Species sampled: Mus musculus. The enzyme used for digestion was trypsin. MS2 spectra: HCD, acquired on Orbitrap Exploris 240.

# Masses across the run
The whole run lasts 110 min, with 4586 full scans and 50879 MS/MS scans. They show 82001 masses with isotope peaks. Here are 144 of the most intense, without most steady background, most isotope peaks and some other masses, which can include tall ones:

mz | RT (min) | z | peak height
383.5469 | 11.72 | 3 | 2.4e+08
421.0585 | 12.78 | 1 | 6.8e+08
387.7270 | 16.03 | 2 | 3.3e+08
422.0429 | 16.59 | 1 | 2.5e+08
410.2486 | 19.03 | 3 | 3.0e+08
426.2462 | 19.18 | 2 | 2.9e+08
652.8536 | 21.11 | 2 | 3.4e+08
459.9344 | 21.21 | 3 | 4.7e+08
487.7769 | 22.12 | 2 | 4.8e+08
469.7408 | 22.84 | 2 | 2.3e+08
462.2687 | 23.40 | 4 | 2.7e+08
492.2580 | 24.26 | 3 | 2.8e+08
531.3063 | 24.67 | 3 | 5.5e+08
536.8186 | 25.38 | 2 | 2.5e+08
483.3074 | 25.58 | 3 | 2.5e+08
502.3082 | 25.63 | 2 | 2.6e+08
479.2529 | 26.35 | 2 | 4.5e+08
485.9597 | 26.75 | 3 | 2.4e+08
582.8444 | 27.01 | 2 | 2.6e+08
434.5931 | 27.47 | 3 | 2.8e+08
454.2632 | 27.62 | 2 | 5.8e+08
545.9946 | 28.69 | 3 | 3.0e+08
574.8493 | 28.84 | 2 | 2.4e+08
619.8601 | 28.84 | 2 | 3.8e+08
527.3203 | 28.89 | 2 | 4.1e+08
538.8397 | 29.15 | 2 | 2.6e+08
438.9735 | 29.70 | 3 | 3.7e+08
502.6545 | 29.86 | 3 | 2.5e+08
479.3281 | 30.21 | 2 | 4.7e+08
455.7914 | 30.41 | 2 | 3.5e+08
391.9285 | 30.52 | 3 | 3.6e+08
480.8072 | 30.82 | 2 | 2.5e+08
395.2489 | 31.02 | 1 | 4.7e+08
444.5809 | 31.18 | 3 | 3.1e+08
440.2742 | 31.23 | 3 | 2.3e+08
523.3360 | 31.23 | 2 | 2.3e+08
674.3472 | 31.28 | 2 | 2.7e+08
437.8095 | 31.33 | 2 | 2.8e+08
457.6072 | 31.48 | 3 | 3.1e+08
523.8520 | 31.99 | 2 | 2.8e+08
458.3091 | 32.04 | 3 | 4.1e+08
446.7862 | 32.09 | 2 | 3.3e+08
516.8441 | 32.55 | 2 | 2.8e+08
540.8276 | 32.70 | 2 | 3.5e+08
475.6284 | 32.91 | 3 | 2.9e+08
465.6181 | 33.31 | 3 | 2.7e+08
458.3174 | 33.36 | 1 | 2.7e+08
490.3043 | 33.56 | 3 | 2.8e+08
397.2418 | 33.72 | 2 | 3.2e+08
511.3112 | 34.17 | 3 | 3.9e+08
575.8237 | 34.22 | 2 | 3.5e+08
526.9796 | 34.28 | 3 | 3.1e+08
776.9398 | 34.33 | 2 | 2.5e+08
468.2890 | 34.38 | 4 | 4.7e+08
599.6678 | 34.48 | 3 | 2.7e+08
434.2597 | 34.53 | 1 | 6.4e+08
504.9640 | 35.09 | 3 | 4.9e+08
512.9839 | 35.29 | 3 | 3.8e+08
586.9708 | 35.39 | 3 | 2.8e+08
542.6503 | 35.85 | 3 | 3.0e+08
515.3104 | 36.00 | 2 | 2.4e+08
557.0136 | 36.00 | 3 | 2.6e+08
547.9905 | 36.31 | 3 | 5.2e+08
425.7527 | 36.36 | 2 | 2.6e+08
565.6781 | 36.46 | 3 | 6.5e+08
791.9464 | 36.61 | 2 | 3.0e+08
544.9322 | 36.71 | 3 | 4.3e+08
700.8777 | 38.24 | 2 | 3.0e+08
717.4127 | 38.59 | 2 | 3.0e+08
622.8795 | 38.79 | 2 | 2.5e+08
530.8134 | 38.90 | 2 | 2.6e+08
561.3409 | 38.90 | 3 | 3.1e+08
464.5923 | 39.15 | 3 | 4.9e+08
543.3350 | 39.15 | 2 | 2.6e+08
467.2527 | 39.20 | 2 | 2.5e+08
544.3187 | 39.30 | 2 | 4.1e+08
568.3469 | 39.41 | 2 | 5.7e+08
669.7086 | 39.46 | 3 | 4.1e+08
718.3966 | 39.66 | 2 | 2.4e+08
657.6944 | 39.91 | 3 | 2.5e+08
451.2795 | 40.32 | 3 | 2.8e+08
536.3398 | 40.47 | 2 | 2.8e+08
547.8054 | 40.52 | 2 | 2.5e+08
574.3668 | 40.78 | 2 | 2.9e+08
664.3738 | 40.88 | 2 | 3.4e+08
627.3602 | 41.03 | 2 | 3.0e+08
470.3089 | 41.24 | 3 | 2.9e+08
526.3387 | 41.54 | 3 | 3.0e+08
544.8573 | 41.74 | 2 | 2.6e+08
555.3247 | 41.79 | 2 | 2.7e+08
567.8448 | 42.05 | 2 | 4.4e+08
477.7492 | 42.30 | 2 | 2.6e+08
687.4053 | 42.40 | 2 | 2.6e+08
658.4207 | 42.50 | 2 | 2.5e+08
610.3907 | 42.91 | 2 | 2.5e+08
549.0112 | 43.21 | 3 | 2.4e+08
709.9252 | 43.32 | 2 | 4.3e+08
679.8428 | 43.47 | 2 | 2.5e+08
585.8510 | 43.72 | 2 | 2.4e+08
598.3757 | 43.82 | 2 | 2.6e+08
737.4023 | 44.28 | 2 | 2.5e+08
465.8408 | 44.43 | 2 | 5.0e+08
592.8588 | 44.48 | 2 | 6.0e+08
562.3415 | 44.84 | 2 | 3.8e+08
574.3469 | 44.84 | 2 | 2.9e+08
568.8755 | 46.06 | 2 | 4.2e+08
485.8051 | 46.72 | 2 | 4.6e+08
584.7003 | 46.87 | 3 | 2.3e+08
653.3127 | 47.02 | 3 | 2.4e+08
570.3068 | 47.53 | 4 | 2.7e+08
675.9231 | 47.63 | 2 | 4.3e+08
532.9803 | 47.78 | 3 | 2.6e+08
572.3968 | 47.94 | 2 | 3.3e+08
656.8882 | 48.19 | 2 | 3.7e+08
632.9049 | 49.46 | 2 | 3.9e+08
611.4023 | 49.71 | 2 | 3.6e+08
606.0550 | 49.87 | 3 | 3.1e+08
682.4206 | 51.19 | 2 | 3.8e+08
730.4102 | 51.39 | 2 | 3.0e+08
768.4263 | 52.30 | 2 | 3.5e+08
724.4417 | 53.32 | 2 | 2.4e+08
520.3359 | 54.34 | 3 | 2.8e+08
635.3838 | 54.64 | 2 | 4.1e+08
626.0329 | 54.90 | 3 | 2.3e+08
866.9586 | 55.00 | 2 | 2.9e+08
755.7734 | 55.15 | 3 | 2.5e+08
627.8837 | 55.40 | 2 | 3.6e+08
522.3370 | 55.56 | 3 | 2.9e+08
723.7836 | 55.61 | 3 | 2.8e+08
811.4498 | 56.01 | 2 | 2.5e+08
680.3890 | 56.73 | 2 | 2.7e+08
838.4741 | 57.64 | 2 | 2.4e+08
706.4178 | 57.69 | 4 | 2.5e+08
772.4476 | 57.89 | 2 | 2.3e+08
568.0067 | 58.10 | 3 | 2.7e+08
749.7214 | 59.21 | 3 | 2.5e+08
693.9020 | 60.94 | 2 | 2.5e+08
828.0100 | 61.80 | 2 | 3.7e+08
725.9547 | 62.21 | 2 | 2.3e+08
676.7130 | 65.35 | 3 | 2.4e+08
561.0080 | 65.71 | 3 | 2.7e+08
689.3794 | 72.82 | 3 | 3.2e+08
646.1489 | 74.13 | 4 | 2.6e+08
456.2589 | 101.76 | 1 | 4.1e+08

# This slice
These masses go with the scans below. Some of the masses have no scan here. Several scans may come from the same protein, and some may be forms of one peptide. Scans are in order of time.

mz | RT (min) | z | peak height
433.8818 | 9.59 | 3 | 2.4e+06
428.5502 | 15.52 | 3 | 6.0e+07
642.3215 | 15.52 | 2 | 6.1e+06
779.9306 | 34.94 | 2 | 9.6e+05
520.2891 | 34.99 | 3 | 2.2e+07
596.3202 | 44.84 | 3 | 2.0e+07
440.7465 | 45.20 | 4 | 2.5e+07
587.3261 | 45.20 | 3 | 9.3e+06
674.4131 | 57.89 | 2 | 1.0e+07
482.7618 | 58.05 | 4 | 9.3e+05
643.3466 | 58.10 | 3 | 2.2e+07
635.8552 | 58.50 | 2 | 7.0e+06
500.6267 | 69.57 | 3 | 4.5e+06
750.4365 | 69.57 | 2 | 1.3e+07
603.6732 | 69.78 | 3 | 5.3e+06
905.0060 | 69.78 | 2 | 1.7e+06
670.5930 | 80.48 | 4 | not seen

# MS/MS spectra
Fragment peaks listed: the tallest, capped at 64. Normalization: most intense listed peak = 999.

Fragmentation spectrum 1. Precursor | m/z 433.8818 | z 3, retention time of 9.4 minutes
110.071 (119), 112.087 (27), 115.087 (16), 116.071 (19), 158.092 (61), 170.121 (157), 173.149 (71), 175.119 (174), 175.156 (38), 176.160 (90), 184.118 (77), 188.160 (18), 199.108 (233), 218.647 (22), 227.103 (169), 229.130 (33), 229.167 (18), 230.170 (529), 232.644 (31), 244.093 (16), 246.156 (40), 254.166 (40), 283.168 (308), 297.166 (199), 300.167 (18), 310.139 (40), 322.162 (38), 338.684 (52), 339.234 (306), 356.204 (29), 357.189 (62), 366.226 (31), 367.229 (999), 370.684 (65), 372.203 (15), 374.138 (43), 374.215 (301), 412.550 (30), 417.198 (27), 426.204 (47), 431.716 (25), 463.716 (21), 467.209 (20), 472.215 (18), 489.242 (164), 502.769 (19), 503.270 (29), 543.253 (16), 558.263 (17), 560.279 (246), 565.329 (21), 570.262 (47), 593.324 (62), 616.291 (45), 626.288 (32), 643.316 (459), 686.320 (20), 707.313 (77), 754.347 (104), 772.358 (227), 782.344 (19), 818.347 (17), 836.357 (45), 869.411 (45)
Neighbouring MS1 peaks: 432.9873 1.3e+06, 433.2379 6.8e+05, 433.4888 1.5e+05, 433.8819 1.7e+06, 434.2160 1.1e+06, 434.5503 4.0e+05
Peptide call: (tmt)-HPEM(ox)ADQAR, probability 99%
Assignments:
110.071 119 H immonium
112.087 27 R-NH3 immonium
115.087 16 unknown
116.071 19 unknown
158.092 61 y1-NH3
170.121 157 unknown
173.149 71 unknown
175.119 174 y1
175.156 38 unknown
176.160 90 unknown
184.118 77 b1^2
188.160 18 unknown
199.108 233 int PE-CO
218.647 22 unknown
227.103 169 int PE
229.130 33 y2-NH3
229.167 18 unknown
230.170 529 cleaved tag
232.644 31 b2^2
244.093 16 int DQ
246.156 40 y2
254.166 40 unknown
283.168 308 unknown
297.166 199 b3^2
300.167 18 unknown
310.139 40 unknown
322.162 38 unknown
338.684 52 unknown
339.234 306 a1
356.204 29 y3-H2O
357.189 62 y3-NH3
366.226 31 unknown
367.229 999 b1
370.684 65 b4^2
372.203 15 unknown
374.138 43 int PEM(ox)
374.215 301 y3
412.550 30 parent-CH4SO^3
417.198 27 unknown
426.204 47 unknown
431.716 25 unknown
463.716 21 b6^2
467.209 20 y8^2
472.215 18 y4-NH3
489.242 164 y4
502.769 19 unknown
503.270 29 unknown
543.253 16 y5-NH3
558.263 17 unknown
560.279 246 y5
565.329 21 a3
570.262 47 unknown
593.324 62 b3
616.291 45 unknown
626.288 32 unknown
643.316 459 y6-CH4SO
686.320 20 unknown
707.313 77 y6
754.347 104 unknown
772.358 227 y7-CH4SO
782.344 19 unknown
818.347 17 y7-H2O
836.357 45 y7
869.411 45 y8-CH4SO

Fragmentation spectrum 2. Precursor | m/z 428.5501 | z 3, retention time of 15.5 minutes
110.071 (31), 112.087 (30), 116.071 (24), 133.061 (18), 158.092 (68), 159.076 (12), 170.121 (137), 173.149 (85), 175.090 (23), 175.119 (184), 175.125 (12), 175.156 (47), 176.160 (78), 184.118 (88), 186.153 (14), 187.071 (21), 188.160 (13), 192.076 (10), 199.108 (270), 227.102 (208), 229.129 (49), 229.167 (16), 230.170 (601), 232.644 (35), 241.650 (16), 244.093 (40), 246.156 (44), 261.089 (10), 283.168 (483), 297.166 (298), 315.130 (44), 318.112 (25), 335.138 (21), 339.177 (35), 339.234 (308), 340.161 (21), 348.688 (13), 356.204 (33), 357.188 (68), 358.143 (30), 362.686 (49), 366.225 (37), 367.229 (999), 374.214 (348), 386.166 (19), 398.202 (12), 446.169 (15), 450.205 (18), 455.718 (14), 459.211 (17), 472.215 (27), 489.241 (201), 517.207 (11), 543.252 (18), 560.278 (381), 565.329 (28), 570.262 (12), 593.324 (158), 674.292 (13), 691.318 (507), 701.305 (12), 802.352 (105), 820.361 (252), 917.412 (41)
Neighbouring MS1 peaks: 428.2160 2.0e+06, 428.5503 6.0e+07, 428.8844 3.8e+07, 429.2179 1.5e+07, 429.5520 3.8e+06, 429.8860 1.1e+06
Relative to scan 1, this peptide measures about 16.00 Da lighter. Shared peaks include scan 1's b2^2, b3, b3^2, y1, y2, y3, y4 and y5. Shifted by that mass, divided by the ion's charge: scan 1's b4^2 to 362.69, b6^2 to 455.72, y6 to 691.32, y7 to 820.36, y8^2 to 459.21.
Peptide call: (tmt)-HPEMADQAR, probability 99%
Assignments:
110.071 31 H immonium
112.087 30 R-NH3 immonium
116.071 24 unknown
133.061 18 unknown
158.092 68 y1-NH3
159.076 12 int AD-CO
170.121 137 unknown
173.149 85 unknown
175.090 23 unknown
175.119 184 y1
175.125 12 unknown
175.156 47 unknown
176.160 78 unknown
184.118 88 b1^2
186.153 14 unknown
187.071 21 int AD
188.160 13 unknown
192.076 10 unknown
199.108 270 int PE-CO
227.102 208 int PE
229.129 49 y2-NH3
229.167 16 unknown
230.170 601 cleaved tag
232.644 35 b2^2
241.650 16 unknown
244.093 40 int DQ
246.156 44 y2
261.089 10 int EM
283.168 483 unknown
297.166 298 b3^2
315.130 44 int ADQ
318.112 25 int MAD
335.138 21 unknown
339.177 35 unknown
339.234 308 a1
340.161 21 unknown
348.688 13 unknown
356.204 33 y3-H2O
357.188 68 y3-NH3
358.143 30 int PEM
362.686 49 b4^2
366.225 37 unknown
367.229 999 b1
374.214 348 y3
386.166 19 int ADQA
398.202 12 b5^2
446.169 15 int MADQ
450.205 18 y8-H2O^2
455.718 14 b6^2
459.211 17 y8^2
472.215 27 y4-NH3
489.241 201 y4
517.207 11 unknown
543.252 18 y5-NH3
560.278 381 y5
565.329 28 a3
570.262 12 unknown
593.324 158 b3
674.292 13 y6-NH3
691.318 507 y6
701.305 12 unknown
802.352 105 y7-H2O
820.361 252 y7
917.412 41 y8

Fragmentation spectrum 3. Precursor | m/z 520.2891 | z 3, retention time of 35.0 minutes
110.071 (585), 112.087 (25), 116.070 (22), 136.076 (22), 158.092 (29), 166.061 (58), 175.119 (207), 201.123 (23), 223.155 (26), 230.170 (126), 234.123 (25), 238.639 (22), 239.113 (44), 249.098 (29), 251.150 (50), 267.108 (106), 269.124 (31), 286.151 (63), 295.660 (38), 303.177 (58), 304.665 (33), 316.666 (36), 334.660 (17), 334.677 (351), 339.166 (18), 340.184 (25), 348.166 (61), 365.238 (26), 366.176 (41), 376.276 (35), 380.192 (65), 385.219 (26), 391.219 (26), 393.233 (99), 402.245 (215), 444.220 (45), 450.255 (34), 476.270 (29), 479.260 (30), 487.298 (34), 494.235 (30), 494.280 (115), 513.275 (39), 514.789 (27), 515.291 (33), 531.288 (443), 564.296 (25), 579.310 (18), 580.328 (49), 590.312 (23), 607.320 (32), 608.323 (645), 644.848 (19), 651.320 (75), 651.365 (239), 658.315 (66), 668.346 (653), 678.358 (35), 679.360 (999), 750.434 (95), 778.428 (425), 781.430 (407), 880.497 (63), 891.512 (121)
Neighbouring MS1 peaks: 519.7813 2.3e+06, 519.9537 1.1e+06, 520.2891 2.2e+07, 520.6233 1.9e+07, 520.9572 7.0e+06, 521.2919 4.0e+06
Peptide call: (tmt)-YTNAVIHEVQR, probability 99%
Assignments:
110.071 585 H immonium
112.087 25 R-NH3 immonium
116.070 22 unknown
136.076 22 Y immonium
158.092 29 y1-NH3
166.061 58 unknown
175.119 207 y1
201.123 23 unknown
223.155 26 int IH-CO
230.170 126 cleaved tag
234.123 25 unknown
238.639 22 unknown
239.113 44 int HE-CO
249.098 29 int HE-H2O
251.150 50 int IH
267.108 106 int HE
269.124 31 unknown
286.151 63 y2-NH3
295.660 38 unknown
303.177 58 y2
304.665 33 unknown
316.666 36 unknown
334.660 17 unknown
334.677 351 y5^2
339.166 18 unknown
340.184 25 unknown
348.166 61 int HEV-H2O
365.238 26 a1
366.176 41 int HEV
376.276 35 unknown
380.192 65 int IHE
385.219 26 y3-NH3
391.219 26 y6^2
393.233 99 b1
402.245 215 y3
444.220 45 unknown
450.255 34 unknown
476.270 29 y8^2
479.260 30 int VIHE
487.298 34 unknown
494.235 30 int HEVQ
494.280 115 b2
513.275 39 y4-H2O
514.789 27 b7^2
515.291 33 b7^2 M+1
531.288 443 y4
564.296 25 unknown
579.310 18 b8^2
580.328 49 a3
590.312 23 b3-H2O
607.320 32 unknown
608.323 645 b3
644.848 19 unknown
651.320 75 y5-NH3
651.365 239 a4
658.315 66 unknown
668.346 653 y5
678.358 35 unknown
679.360 999 b4
750.434 95 a5
778.428 425 b5
781.430 407 y6
880.497 63 y7
891.512 121 b6

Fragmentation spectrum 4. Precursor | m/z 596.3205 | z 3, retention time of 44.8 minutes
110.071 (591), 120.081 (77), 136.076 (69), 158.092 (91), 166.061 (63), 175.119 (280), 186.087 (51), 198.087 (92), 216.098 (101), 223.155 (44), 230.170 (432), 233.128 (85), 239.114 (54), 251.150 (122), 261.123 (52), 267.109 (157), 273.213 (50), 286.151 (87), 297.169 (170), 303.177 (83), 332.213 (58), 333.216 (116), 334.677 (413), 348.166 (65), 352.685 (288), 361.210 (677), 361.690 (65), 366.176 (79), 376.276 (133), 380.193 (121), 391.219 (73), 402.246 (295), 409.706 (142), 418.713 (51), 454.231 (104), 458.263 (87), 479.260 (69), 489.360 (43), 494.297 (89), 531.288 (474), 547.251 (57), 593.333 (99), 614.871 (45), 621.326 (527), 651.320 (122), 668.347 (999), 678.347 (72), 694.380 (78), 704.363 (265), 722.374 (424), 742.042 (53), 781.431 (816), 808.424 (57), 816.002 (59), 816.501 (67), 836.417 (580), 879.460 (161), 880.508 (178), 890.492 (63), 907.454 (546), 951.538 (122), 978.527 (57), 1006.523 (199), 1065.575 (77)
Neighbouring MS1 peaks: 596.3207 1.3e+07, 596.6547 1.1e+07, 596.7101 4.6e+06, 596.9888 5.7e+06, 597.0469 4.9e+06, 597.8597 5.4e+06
Relative to scan 3, the neutral mass is about 228.09 Da heavier. Recurring here: that scan's y2, y3, y4, y5, y5^2, y6, y6^2 and y7. Shifted by that mass: scan 3's b1 to 621.33 (b3 here), b2 to 722.37 (b4 here), b3 to 836.42 (b5 here), b4 to 907.45 (b6 here), b5 to 1006.52 (b7 here).
Peptide call: (tmt)-MPYTNAVIHEVQR, probability 99%
Assignments:
110.071 591 H immonium
120.081 77 unknown
136.076 69 Y immonium
158.092 91 y1-NH3
166.061 63 unknown
175.119 280 y1
186.087 51 int NA
198.087 92 int TN-H2O
216.098 101 int TN
223.155 44 int IH-CO
230.170 432 cleaved tag
233.128 85 int PY-CO
239.114 54 int HE-CO
251.150 122 int IH
261.123 52 int PY
267.109 157 int HE
273.213 50 unknown
286.151 87 y2-NH3
297.169 170 unknown
303.177 83 y2
332.213 58 unknown
333.216 116 a1
334.677 413 y5^2
348.166 65 int HEV-H2O
352.685 288 unknown
361.210 677 b1
361.690 65 unknown
366.176 79 int HEV
376.276 133 unknown
380.193 121 int IHE
391.219 73 y6^2
402.246 295 y3
409.706 142 unknown
418.713 51 unknown
454.231 104 unknown
458.263 87 b2
479.260 69 int VIHE
489.360 43 unknown
494.297 89 unknown
531.288 474 y4
547.251 57 int PYTNA
593.333 99 a3
614.871 45 unknown
621.326 527 b3
651.320 122 y5-NH3
668.347 999 y5
678.347 72 unknown
694.380 78 a4
704.363 265 b4-H2O
722.374 424 b4
742.042 53 unknown
781.431 816 y6
808.424 57 a5
816.002 59 unknown
816.501 67 unknown
836.417 580 b5
879.460 161 a6
880.508 178 y7
890.492 63 unknown
907.454 546 b6
951.538 122 y8
978.527 57 a7
1006.523 199 b7
1065.575 77 y9

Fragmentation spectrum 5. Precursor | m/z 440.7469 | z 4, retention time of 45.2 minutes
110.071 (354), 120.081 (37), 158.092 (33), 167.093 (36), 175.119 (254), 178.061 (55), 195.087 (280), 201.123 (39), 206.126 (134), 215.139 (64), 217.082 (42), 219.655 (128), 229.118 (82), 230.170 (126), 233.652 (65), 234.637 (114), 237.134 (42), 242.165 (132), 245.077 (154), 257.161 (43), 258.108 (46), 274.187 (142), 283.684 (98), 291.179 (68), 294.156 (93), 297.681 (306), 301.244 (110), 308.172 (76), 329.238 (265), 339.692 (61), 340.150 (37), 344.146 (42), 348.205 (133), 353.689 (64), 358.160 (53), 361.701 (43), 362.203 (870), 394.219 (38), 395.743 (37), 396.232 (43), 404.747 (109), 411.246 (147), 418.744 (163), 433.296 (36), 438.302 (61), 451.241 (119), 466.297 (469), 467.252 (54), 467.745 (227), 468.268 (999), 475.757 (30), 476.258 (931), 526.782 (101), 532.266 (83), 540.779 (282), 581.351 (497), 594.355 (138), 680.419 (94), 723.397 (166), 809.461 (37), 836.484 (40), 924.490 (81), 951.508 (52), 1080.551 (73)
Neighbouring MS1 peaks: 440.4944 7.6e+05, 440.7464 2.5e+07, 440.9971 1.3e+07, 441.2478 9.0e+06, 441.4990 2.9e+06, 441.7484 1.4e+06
Peptide call: (tmt)-VHQEIDEVIGHVR, probability 99%
Assignments:
110.071 354 H immonium
120.081 37 unknown
158.092 33 y1-NH3
167.093 36 int GH-CO
175.119 254 y1
178.061 55 unknown
195.087 280 int GH
201.123 39 int ID-CO
206.126 134 y3^2
215.139 64 unknown
217.082 42 int DE-CO
219.655 128 unknown
229.118 82 int ID
230.170 126 cleaved tag
233.652 65 b2^2
234.637 114 y4^2
237.134 42 int HV
242.165 132 unknown
245.077 154 int DE
257.161 43 y2-NH3
258.108 46 int QE
274.187 142 y2
283.684 98 unknown
291.179 68 y5^2
294.156 93 int GHV
297.681 306 b3^2
301.244 110 a1
308.172 76 int IGH
329.238 265 b1
339.692 61 unknown
340.150 37 int EID-H2O
344.146 42 int DEV
348.205 133 unknown
353.689 64 b4-NH3^2
358.160 53 int EID
361.701 43 unknown
362.203 870 b4^2
394.219 38 y3-NH3
395.743 37 unknown
396.232 43 y7-H2O^2
404.747 109 unknown
411.246 147 y3
418.744 163 b5^2
433.296 36 unknown
438.302 61 a2
451.241 119 y4-NH3
466.297 469 b2
467.252 54 b6-H2O^2
467.745 227 b6-NH3^2
468.268 999 y4
475.757 30 unknown
476.258 931 b6^2
526.782 101 unknown
532.266 83 b7-NH3^2
540.779 282 b7^2
581.351 497 y5
594.355 138 b3
680.419 94 y6
723.397 166 b4
809.461 37 y7
836.484 40 b5
924.490 81 y8
951.508 52 b6
1080.551 73 b7

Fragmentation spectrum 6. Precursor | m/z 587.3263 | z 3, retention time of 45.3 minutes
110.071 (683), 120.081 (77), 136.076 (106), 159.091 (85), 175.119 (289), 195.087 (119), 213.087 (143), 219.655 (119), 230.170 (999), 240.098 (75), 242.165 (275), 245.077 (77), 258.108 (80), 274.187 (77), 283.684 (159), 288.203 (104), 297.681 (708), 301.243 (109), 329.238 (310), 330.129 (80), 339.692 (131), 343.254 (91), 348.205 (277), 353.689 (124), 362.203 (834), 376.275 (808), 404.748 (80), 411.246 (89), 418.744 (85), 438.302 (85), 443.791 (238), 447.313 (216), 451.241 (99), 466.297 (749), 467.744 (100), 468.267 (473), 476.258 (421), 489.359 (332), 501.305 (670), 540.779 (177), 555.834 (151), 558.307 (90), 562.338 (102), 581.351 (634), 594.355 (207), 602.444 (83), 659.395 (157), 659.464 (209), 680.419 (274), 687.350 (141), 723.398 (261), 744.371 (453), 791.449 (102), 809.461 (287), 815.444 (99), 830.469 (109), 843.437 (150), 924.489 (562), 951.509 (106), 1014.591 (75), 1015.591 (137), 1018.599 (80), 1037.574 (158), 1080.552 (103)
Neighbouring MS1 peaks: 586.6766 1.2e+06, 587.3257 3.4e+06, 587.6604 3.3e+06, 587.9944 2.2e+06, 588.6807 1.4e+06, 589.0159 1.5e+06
Same neutral mass as scan 5, in a different charge state and at about the same time. Shared peaks include scan 5's y1, y2, y3, y4, y5, y6, y7 and y8.
Peptide call: (tmt)-VHQEIDEVIGHVR, probability 99%
Assignments:
110.071 683 H immonium
120.081 77 unknown
136.076 106 unknown
159.091 85 unknown
175.119 289 y1
195.087 119 int GH
213.087 143 unknown
219.655 119 unknown
230.170 999 cleaved tag
240.098 75 int QE-H2O
242.165 275 unknown
245.077 77 int DE
258.108 80 int QE
274.187 77 y2
283.684 159 unknown
288.203 104 unknown
297.681 708 b3^2
301.243 109 a1
329.238 310 b1
330.129 80 unknown
339.692 131 unknown
343.254 91 unknown
348.205 277 unknown
353.689 124 b4-NH3^2
362.203 834 b4^2
376.275 808 unknown
404.748 80 unknown
411.246 89 y3
418.744 85 b5^2
438.302 85 a2
443.791 238 unknown
447.313 216 unknown
451.241 99 y4-NH3
466.297 749 b2
467.744 100 b6-NH3^2
468.267 473 y4
476.258 421 b6^2
489.359 332 unknown
501.305 670 unknown
540.779 177 b7^2
555.834 151 unknown
558.307 90 unknown
562.338 102 unknown
581.351 634 y5
594.355 207 b3
602.444 83 unknown
659.395 157 unknown
659.464 209 unknown
680.419 274 y6
687.350 141 unknown
723.398 261 b4
744.371 453 unknown
791.449 102 y7-H2O
809.461 287 y7
815.444 99 unknown
830.469 109 unknown
843.437 150 unknown
924.489 562 y8
951.509 106 b6
1014.591 75 unknown
1015.591 137 unknown
1018.599 80 unknown
1037.574 158 y9
1080.552 103 b7

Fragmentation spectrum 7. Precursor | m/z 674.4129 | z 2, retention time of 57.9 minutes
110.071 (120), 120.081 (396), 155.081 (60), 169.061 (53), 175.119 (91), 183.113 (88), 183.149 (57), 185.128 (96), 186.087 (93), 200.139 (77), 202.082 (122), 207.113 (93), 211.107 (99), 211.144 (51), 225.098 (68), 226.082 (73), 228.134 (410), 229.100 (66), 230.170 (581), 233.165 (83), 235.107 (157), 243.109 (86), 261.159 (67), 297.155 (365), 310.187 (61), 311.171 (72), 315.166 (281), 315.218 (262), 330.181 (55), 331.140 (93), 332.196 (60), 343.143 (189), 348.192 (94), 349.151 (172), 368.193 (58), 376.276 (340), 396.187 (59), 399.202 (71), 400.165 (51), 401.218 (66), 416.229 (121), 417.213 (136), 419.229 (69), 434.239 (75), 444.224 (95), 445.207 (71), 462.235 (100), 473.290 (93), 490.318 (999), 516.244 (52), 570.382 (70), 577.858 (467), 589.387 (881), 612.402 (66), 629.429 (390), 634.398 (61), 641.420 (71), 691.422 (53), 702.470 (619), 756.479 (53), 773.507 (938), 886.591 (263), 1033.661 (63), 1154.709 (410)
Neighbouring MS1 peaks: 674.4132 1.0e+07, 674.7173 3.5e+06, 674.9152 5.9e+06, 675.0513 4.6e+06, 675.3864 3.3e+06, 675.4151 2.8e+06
Peptide call: LNSFIALVNK(tmt), probability 99%
Assignments:
110.071 120 unknown
120.081 396 F immonium
155.081 60 unknown
169.061 53 unknown
175.119 91 unknown
183.113 88 unknown
183.149 57 unknown
185.128 96 int IA
186.087 93 unknown
200.139 77 a2
202.082 122 int NS
207.113 93 int SF-CO
211.107 99 b2-NH3
211.144 51 unknown
225.098 68 unknown
226.082 73 unknown
228.134 410 b2
229.100 66 unknown
230.170 581 cleaved tag
233.165 83 int FI-CO
235.107 157 int SF
243.109 86 unknown
261.159 67 int FI
297.155 365 b3-H2O
310.187 61 unknown
311.171 72 unknown
315.166 281 b3
315.218 262 unknown
330.181 55 int SFI-H2O
331.140 93 int NSF-H2O
332.196 60 int FIA
343.143 189 unknown
348.192 94 int SFI
349.151 172 int NSF
368.193 58 unknown
376.276 340 y1
396.187 59 unknown
399.202 71 unknown
400.165 51 unknown
401.218 66 unknown
416.229 121 unknown
417.213 136 unknown
419.229 69 int SFIA
434.239 75 a4
444.224 95 b4-H2O
445.207 71 b4-NH3
462.235 100 b4
473.290 93 y2-NH3
490.318 999 y2
516.244 52 unknown
570.382 70 unknown
577.858 467 unknown
589.387 881 y3
612.402 66 unknown
629.429 390 unknown
634.398 61 unknown
641.420 71 unknown
691.422 53 unknown
702.470 619 y4
756.479 53 y5-NH3
773.507 938 y5
886.591 263 y6
1033.661 63 y7
1154.709 410 unknown

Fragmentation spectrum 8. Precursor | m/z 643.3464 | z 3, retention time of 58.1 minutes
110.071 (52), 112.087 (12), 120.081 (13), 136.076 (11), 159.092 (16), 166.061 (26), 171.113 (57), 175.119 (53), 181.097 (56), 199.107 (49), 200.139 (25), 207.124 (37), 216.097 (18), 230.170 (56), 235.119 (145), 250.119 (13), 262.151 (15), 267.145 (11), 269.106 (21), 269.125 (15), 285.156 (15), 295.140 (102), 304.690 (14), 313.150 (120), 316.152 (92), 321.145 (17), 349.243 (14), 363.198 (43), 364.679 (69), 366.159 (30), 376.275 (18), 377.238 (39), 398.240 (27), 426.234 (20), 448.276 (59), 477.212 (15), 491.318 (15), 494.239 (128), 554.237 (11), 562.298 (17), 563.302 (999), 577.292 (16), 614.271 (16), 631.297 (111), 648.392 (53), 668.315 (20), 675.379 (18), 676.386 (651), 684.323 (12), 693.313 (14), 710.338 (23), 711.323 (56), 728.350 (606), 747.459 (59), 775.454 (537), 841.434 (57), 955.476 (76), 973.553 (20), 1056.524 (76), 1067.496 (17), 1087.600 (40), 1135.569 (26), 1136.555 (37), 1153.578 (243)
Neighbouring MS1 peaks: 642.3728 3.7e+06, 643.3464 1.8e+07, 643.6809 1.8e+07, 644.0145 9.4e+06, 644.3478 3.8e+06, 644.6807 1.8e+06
Peptide call: (tmt)-FADIVPTNLPHMTSR, probability 99%
Assignments:
110.071 52 H immonium
112.087 12 R-NH3 immonium
120.081 13 F immonium
136.076 11 unknown
159.092 16 unknown
166.061 26 unknown
171.113 57 int PT-CO
175.119 53 y1
181.097 56 int PT-H2O
199.107 49 int PT
200.139 25 unknown
207.124 37 int PH-CO
216.097 18 int TN
230.170 56 cleaved tag
235.119 145 int PH
250.119 13 unknown
262.151 15 y2
267.145 11 unknown
269.106 21 int HM
269.125 15 unknown
285.156 15 unknown
295.140 102 int PTN-H2O
304.690 14 unknown
313.150 120 int PTN
316.152 92 y5^2
321.145 17 unknown
349.243 14 a1
363.198 43 y3
364.679 69 y6^2
366.159 30 int PHM
376.275 18 unknown
377.238 39 b1
398.240 27 unknown
426.234 20 int PTNL
448.276 59 b2
477.212 15 y4-NH3
491.318 15 unknown
494.239 128 y4
554.237 11 int PHMTS
562.298 17 unknown
563.302 999 b3
577.292 16 y10^2
614.271 16 y5-NH3
631.297 111 y5
648.392 53 a4
668.315 20 unknown
675.379 18 unknown
676.386 651 b4
684.323 12 unknown
693.313 14 unknown
710.338 23 y6-H2O
711.323 56 y6-NH3
728.350 606 y6
747.459 59 a5
775.454 537 b5
841.434 57 y7
955.476 76 y8
973.553 20 b7
1056.524 76 y9
1067.496 17 unknown
1087.600 40 b8
1135.569 26 y10-H2O
1136.555 37 y10-NH3
1153.578 243 y10

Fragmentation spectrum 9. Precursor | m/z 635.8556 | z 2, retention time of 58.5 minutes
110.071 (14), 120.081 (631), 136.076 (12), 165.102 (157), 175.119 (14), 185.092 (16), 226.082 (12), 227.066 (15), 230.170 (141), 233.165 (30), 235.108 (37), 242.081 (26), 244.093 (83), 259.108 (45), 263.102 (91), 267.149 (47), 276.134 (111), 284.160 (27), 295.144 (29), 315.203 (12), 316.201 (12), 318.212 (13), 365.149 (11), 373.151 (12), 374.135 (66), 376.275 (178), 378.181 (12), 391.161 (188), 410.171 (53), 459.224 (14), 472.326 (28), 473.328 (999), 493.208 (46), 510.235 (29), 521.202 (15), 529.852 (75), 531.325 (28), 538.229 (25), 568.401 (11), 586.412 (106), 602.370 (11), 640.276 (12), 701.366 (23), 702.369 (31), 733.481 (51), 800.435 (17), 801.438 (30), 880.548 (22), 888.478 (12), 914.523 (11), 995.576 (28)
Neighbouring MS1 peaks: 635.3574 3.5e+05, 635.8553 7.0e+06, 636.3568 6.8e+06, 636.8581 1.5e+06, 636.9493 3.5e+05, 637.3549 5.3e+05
Peptide call: FQDFFIPK(tmt), probability 99%
Assignments:
110.071 14 unknown
120.081 631 F immonium
136.076 12 unknown
165.102 157 unknown
175.119 14 unknown
185.092 16 unknown
226.082 12 unknown
227.066 15 unknown
230.170 141 cleaved tag
233.165 30 unknown
235.108 37 int DF-CO
242.081 26 unknown
244.093 83 int QD
259.108 45 b2-NH3
263.102 91 int DF
267.149 47 int FF-CO
276.134 111 b2
284.160 27 unknown
295.144 29 int FF
315.203 12 unknown
316.201 12 unknown
318.212 13 unknown
365.149 11 unknown
373.151 12 b3-H2O
374.135 66 b3-NH3
376.275 178 y1
378.181 12 unknown
391.161 188 b3
410.171 53 int DFF
459.224 14 unknown
472.326 28 unknown
473.328 999 y2
493.208 46 unknown
510.235 29 a4
521.202 15 b4-NH3
529.852 75 unknown
531.325 28 unknown
538.229 25 b4
568.401 11 y3-H2O
586.412 106 y3
602.370 11 unknown
640.276 12 unknown
701.366 23 unknown
702.369 31 unknown
733.481 51 y4
800.435 17 unknown
801.438 30 unknown
880.548 22 y5
888.478 12 unknown
914.523 11 unknown
995.576 28 y6

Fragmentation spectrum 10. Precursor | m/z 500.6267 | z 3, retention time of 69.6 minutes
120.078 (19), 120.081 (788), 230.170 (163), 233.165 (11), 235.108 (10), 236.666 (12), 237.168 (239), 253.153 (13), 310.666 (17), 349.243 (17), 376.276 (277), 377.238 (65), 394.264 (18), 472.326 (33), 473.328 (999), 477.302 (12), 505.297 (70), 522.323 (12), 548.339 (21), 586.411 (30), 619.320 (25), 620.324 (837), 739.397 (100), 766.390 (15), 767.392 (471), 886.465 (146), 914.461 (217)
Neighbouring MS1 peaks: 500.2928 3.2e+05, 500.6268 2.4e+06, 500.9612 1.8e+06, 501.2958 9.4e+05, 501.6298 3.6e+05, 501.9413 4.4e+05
Against scan 9, this peptide measures about 229.16 Da heavier. Shared peaks include scan 9's y1, y2 and y3. Shifted by that mass: scan 9's b2 to 505.30, b3 to 620.32, b4 to 767.39.
Peptide call: (tmt)-FQDFFIPK(tmt), probability 99%
Assignments:
120.078 19 unknown
120.081 788 F immonium
230.170 163 cleaved tag
233.165 11 unknown
235.108 10 unknown
236.666 12 unknown
237.168 239 y2^2
253.153 13 unknown
310.666 17 unknown
349.243 17 a1
376.276 277 y1
377.238 65 b1
394.264 18 unknown
472.326 33 unknown
473.328 999 y2
477.302 12 a2
505.297 70 b2
522.323 12 unknown
548.339 21 unknown
586.411 30 y3
619.320 25 unknown
620.324 837 b3
739.397 100 a4
766.390 15 unknown
767.392 471 b4
886.465 146 a5
914.461 217 b5

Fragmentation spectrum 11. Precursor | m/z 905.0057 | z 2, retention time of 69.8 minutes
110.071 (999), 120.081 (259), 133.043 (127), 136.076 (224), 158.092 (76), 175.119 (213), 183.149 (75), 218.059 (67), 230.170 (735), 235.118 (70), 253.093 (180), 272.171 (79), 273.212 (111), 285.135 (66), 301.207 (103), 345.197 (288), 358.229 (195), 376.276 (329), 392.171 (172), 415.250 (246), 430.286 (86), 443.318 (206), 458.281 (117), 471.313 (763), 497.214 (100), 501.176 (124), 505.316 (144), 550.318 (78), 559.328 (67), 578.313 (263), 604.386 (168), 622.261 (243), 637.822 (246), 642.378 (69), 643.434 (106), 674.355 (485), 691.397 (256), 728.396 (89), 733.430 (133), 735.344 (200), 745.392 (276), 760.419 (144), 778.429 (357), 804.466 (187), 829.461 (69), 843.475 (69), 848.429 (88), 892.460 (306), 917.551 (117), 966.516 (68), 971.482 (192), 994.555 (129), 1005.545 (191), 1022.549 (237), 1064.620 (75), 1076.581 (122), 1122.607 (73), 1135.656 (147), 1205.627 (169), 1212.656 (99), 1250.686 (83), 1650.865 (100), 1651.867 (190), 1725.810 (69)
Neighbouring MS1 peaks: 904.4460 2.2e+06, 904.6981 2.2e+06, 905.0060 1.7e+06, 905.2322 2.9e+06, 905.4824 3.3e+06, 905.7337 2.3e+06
Peptide call: (tmt)-DLTDAFLAEVEK(tmt), probability 99%
Assignments:
110.071 999 unknown
120.081 259 F immonium
133.043 127 unknown
136.076 224 unknown
158.092 76 unknown
175.119 213 unknown
183.149 75 unknown
218.059 67 unknown
230.170 735 cleaved tag
235.118 70 unknown
253.093 180 unknown
272.171 79 unknown
273.212 111 unknown
285.135 66 unknown
301.207 103 unknown
345.197 288 b1
358.229 195 unknown
376.276 329 y1
392.171 172 unknown
415.250 246 unknown
430.286 86 a2
443.318 206 unknown
458.281 117 b2
471.313 763 unknown
497.214 100 unknown
501.176 124 unknown
505.316 144 y2
550.318 78 unknown
559.328 67 b3
578.313 263 unknown
604.386 168 y3
622.261 243 unknown
637.822 246 unknown
642.378 69 unknown
643.434 106 unknown
674.355 485 b4
691.397 256 unknown
728.396 89 unknown
733.430 133 y4
735.344 200 unknown
745.392 276 b5
760.419 144 unknown
778.429 357 unknown
804.466 187 y5
829.461 69 unknown
843.475 69 unknown
848.429 88 unknown
892.460 306 b6
917.551 117 y6
966.516 68 unknown
971.482 192 unknown
994.555 129 unknown
1005.545 191 b7
1022.549 237 unknown
1064.620 75 y7
1076.581 122 b8
1122.607 73 unknown
1135.656 147 y8
1205.627 169 b9
1212.656 99 unknown
1250.686 83 y9
1650.865 100 unknown
1651.867 190 unknown
1725.810 69 unknown

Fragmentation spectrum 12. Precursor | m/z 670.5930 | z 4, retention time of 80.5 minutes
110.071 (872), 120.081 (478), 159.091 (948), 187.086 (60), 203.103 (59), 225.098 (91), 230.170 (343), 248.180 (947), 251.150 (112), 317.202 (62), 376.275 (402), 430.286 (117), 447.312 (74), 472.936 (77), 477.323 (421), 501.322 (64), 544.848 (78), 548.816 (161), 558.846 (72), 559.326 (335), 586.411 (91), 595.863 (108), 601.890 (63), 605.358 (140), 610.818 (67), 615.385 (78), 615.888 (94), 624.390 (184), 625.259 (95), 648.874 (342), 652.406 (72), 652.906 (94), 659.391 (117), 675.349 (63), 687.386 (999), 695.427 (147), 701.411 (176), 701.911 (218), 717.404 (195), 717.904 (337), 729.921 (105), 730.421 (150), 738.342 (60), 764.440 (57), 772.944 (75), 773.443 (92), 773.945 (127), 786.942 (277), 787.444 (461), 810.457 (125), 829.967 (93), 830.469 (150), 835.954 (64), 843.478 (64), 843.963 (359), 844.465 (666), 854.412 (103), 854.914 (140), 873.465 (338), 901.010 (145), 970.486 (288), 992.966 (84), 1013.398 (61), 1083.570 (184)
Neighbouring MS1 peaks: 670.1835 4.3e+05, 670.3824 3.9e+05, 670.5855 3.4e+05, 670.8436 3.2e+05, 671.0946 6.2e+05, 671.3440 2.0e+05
Peptide call: (tmt)-SLEQWVTEEAGHLC(cam)DAFTK(tmt), probability 99%
Assignments:
110.071 872 H immonium
120.081 478 F immonium
159.091 948 W immonium
187.086 60 unknown
203.103 59 unknown
225.098 91 unknown
230.170 343 cleaved tag
248.180 947 unknown
251.150 112 int HL
317.202 62 b1
376.275 402 y1
430.286 117 b2
447.312 74 unknown
472.936 77 unknown
477.323 421 y2
501.322 64 unknown
544.848 78 unknown
548.816 161 unknown
558.846 72 unknown
559.326 335 b3
586.411 91 unknown
595.863 108 unknown
601.890 63 unknown
605.358 140 unknown
610.818 67 y8^2
615.385 78 unknown
615.888 94 unknown
624.390 184 y3
625.259 95 unknown
648.874 342 unknown
652.406 72 unknown
652.906 94 unknown
659.391 117 a4
675.349 63 unknown
687.386 999 b4
695.427 147 y4
701.411 176 unknown
701.911 218 unknown
717.404 195 unknown
717.904 337 unknown
729.921 105 unknown
730.421 150 unknown
738.342 60 unknown
764.440 57 unknown
772.944 75 unknown
773.443 92 unknown
773.945 127 unknown
786.942 277 unknown
787.444 461 unknown
810.457 125 y5
829.967 93 unknown
830.469 150 unknown
835.954 64 unknown
843.478 64 unknown
843.963 359 unknown
844.465 666 unknown
854.412 103 y13^2
854.914 140 y13^2 M+1
873.465 338 b5
901.010 145 unknown
970.486 288 y6
992.966 84 b15^2
1013.398 61 unknown
1083.570 184 y7

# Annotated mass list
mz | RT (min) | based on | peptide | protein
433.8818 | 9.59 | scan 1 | (tmt)-HPEM(ox)ADQAR | Cyp2d26 (or a close relative)
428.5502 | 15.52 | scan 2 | (tmt)-HPEMADQAR | Cyp2d26 (or a close relative)
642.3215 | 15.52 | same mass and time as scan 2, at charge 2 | (tmt)-HPEMADQAR | Cyp2d26 (or a close relative)
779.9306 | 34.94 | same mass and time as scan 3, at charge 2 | (tmt)-YTNAVIHEVQR | Cyp2d26 (or a close relative)
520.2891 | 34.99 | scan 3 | (tmt)-YTNAVIHEVQR | Cyp2d26 (or a close relative)
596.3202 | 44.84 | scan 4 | (tmt)-MPYTNAVIHEVQR | Cyp2d26 (or a close relative)
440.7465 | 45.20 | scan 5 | (tmt)-VHQEIDEVIGHVR | Cyp2d26
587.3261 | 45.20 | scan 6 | (tmt)-VHQEIDEVIGHVR | Cyp2d26
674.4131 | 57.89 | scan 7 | LNSFIALVNK(tmt) | Cyp2d26
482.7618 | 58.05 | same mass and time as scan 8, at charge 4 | (tmt)-FADIVPTNLPHMTSR | Cyp2d26
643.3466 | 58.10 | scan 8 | (tmt)-FADIVPTNLPHMTSR | Cyp2d26
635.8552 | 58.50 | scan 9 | FQDFFIPK(tmt) | Cyp2d26
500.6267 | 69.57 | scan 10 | (tmt)-FQDFFIPK(tmt) | Cyp2d26
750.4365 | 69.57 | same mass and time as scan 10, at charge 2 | (tmt)-FQDFFIPK(tmt) | Cyp2d26
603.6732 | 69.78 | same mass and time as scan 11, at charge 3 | (tmt)-DLTDAFLAEVEK(tmt) | Cyp2d26
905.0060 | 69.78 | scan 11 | (tmt)-DLTDAFLAEVEK(tmt) | Cyp2d26
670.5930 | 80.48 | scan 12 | (tmt)-SLEQWVTEEAGHLC(cam)DAFTK(tmt) | Cyp2d26

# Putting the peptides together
- Scans 1, 2, 3, 4, 5, 6, 7, 8, 9, 10, 11 and 12: 9 peptides of Cytochrome P450 2D26 (Cyp2d26, Q8CIM7). These scans cover residues 151-169, 247-256, 273-284, 334-383 and 387-394 of its 500 residues. 3 of the peptides could also come from a close relative.